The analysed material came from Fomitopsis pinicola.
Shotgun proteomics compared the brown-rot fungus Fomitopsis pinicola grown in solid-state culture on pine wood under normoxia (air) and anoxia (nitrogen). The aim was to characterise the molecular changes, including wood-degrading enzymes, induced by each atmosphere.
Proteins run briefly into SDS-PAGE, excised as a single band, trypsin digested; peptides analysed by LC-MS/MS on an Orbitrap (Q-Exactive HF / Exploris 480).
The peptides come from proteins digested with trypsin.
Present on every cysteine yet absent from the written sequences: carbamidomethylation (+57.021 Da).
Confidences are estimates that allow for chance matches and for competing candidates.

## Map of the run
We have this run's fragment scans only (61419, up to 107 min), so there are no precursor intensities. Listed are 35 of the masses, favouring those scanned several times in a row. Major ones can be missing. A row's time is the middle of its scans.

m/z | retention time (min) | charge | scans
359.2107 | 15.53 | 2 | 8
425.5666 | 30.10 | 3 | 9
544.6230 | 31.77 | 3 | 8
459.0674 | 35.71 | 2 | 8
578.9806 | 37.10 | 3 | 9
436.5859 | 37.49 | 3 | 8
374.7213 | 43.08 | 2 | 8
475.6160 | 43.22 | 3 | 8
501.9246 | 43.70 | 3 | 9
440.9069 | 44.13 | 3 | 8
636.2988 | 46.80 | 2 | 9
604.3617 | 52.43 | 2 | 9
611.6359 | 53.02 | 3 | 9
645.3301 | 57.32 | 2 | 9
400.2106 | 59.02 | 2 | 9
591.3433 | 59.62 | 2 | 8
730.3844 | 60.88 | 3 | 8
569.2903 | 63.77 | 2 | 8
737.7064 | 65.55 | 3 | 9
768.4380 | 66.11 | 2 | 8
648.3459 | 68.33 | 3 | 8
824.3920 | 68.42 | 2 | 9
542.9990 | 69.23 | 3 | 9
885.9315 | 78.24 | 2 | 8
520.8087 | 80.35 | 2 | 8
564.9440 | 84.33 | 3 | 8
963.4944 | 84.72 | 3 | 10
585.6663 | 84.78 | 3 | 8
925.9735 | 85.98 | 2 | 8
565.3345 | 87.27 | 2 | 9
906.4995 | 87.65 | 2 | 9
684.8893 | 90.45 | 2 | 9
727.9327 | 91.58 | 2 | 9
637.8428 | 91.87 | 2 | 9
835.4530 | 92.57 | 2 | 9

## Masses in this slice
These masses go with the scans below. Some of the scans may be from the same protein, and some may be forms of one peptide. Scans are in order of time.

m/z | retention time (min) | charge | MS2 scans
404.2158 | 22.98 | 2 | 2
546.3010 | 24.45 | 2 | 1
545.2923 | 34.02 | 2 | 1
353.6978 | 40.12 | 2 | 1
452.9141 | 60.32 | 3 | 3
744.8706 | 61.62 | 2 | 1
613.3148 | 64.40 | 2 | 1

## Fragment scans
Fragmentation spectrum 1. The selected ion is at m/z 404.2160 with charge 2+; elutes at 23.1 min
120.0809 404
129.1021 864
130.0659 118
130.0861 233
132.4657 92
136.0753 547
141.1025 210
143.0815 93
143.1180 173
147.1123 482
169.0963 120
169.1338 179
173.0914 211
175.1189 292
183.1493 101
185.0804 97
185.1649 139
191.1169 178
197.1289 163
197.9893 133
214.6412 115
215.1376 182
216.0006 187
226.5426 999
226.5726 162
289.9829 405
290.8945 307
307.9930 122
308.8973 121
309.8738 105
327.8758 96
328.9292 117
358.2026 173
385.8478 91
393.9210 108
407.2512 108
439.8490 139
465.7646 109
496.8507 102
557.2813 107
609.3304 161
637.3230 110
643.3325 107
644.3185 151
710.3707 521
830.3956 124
Best hit: no peptide assigned

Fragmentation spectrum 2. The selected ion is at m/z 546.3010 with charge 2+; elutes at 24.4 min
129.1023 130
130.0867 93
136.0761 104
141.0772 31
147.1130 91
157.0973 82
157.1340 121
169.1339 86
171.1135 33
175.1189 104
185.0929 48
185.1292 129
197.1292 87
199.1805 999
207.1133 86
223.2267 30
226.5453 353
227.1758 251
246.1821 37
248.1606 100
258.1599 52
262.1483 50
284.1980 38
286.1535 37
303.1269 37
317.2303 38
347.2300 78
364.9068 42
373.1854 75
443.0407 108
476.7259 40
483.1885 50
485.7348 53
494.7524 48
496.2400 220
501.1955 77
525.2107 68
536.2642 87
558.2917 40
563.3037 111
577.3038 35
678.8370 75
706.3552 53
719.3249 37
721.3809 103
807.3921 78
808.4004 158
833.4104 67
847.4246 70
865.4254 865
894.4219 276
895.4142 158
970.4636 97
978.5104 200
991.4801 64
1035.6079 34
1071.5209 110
Best hit: LLGSSASEVTK, almost certain
From: Uncharacterized protein (FOMPIDRAFT_1026639, S8DJP9, Fomitopsis schrenkii)
Interpreted peaks:
y1-H2O 129.1023
y1-NH3 130.0867
y1 147.1130
int(LG) 171.1135
a2 199.1805
b2 227.1758
y2 248.1606
b3 284.1980
y3 347.2300
y5 563.3037
y8 808.4004
y9-H2O 847.4246
y9 865.4254
y10 978.5104

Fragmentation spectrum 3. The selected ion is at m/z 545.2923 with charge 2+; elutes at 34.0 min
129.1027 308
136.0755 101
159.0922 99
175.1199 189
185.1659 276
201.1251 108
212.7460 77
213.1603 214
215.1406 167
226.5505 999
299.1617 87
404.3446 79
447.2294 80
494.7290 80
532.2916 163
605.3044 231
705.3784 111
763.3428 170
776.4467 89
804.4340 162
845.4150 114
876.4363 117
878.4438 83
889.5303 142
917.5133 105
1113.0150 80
Best hit: not identified

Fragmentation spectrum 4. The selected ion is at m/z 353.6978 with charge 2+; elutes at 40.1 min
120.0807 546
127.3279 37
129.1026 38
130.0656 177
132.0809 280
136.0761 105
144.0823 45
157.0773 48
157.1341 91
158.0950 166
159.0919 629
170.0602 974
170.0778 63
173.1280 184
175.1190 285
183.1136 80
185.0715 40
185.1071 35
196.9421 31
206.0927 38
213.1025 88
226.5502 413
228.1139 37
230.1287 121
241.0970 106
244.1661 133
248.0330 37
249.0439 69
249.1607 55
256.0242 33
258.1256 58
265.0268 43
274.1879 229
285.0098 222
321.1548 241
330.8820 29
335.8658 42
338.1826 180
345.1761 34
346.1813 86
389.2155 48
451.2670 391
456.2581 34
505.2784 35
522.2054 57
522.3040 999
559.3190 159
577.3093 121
Best hit: unidentified

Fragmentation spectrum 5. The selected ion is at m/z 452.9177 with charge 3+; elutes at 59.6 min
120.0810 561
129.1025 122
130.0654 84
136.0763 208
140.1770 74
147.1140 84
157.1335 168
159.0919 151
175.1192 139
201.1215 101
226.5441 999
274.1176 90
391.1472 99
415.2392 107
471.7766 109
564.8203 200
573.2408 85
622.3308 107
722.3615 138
Best hit: LDWLAQDALRR, almost certain
From: Cullin family profile domain-containing protein (FOMPIDRAFT_1050441, S8FDQ8, Fomitopsis schrenkii)
Interpreted peaks:
W immonium 159.0919
y1 175.1192
a2 201.1215
y7 2+ 415.2392
y8 2+ 471.7766
y9 2+ 564.8203
y10 2+ 622.3308

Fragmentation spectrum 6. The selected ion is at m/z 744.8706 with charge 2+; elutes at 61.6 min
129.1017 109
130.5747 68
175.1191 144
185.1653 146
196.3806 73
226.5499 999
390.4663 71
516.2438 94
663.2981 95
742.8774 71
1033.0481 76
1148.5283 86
Best hit: VLQDELQFPEDR, highly likely
From: Kinase-like protein (DAEQUDRAFT_733128, A0A165L7Z9, Daedalea quercina)
Interpreted peaks:
y1 175.1191
a2 185.1653
y4 516.2438
y5 663.2981
y9 1148.5283

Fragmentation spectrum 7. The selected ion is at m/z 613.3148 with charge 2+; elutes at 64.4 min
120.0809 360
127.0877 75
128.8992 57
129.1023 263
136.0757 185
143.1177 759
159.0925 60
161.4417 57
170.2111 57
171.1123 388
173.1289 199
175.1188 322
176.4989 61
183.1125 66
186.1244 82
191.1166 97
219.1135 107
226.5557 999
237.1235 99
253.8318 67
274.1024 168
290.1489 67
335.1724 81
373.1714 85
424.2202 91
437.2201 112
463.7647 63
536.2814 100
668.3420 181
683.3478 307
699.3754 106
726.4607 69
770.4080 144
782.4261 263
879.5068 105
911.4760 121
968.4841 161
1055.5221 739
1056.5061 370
Best hit: AVSGEVFVFDR, almost certain
From: Uncharacterized protein (FOMPIDRAFT_1058699, S8EJG0, Fomitopsis schrenkii)
Interpreted peaks:
F immonium 120.0809
a2 143.1177
b2 171.1123
y1 175.1188
int(SGE) 274.1024
y2 290.1489
int(VSGE) 373.1714
y3 437.2201
y4 536.2814
y5 683.3478
y6 782.4261
y7 911.4760
y8 968.4841
y9 1055.5221

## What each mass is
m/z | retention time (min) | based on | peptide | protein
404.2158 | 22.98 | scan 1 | unlabelled | -
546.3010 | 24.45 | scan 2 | LLGSSASEVTK | Uncharacterized protein (S8DJP9)
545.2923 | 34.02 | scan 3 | unlabelled | -
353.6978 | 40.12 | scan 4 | unlabelled | -
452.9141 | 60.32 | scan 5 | LDWLAQDALRR | Cullin family profile domain-containing protein (S8FDQ8)
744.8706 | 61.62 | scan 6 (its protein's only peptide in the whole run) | VLQDELQFPEDR | Kinase-like protein (A0A165L7Z9) (rests on one peptide)
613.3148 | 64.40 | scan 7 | AVSGEVFVFDR | Uncharacterized protein (S8EJG0)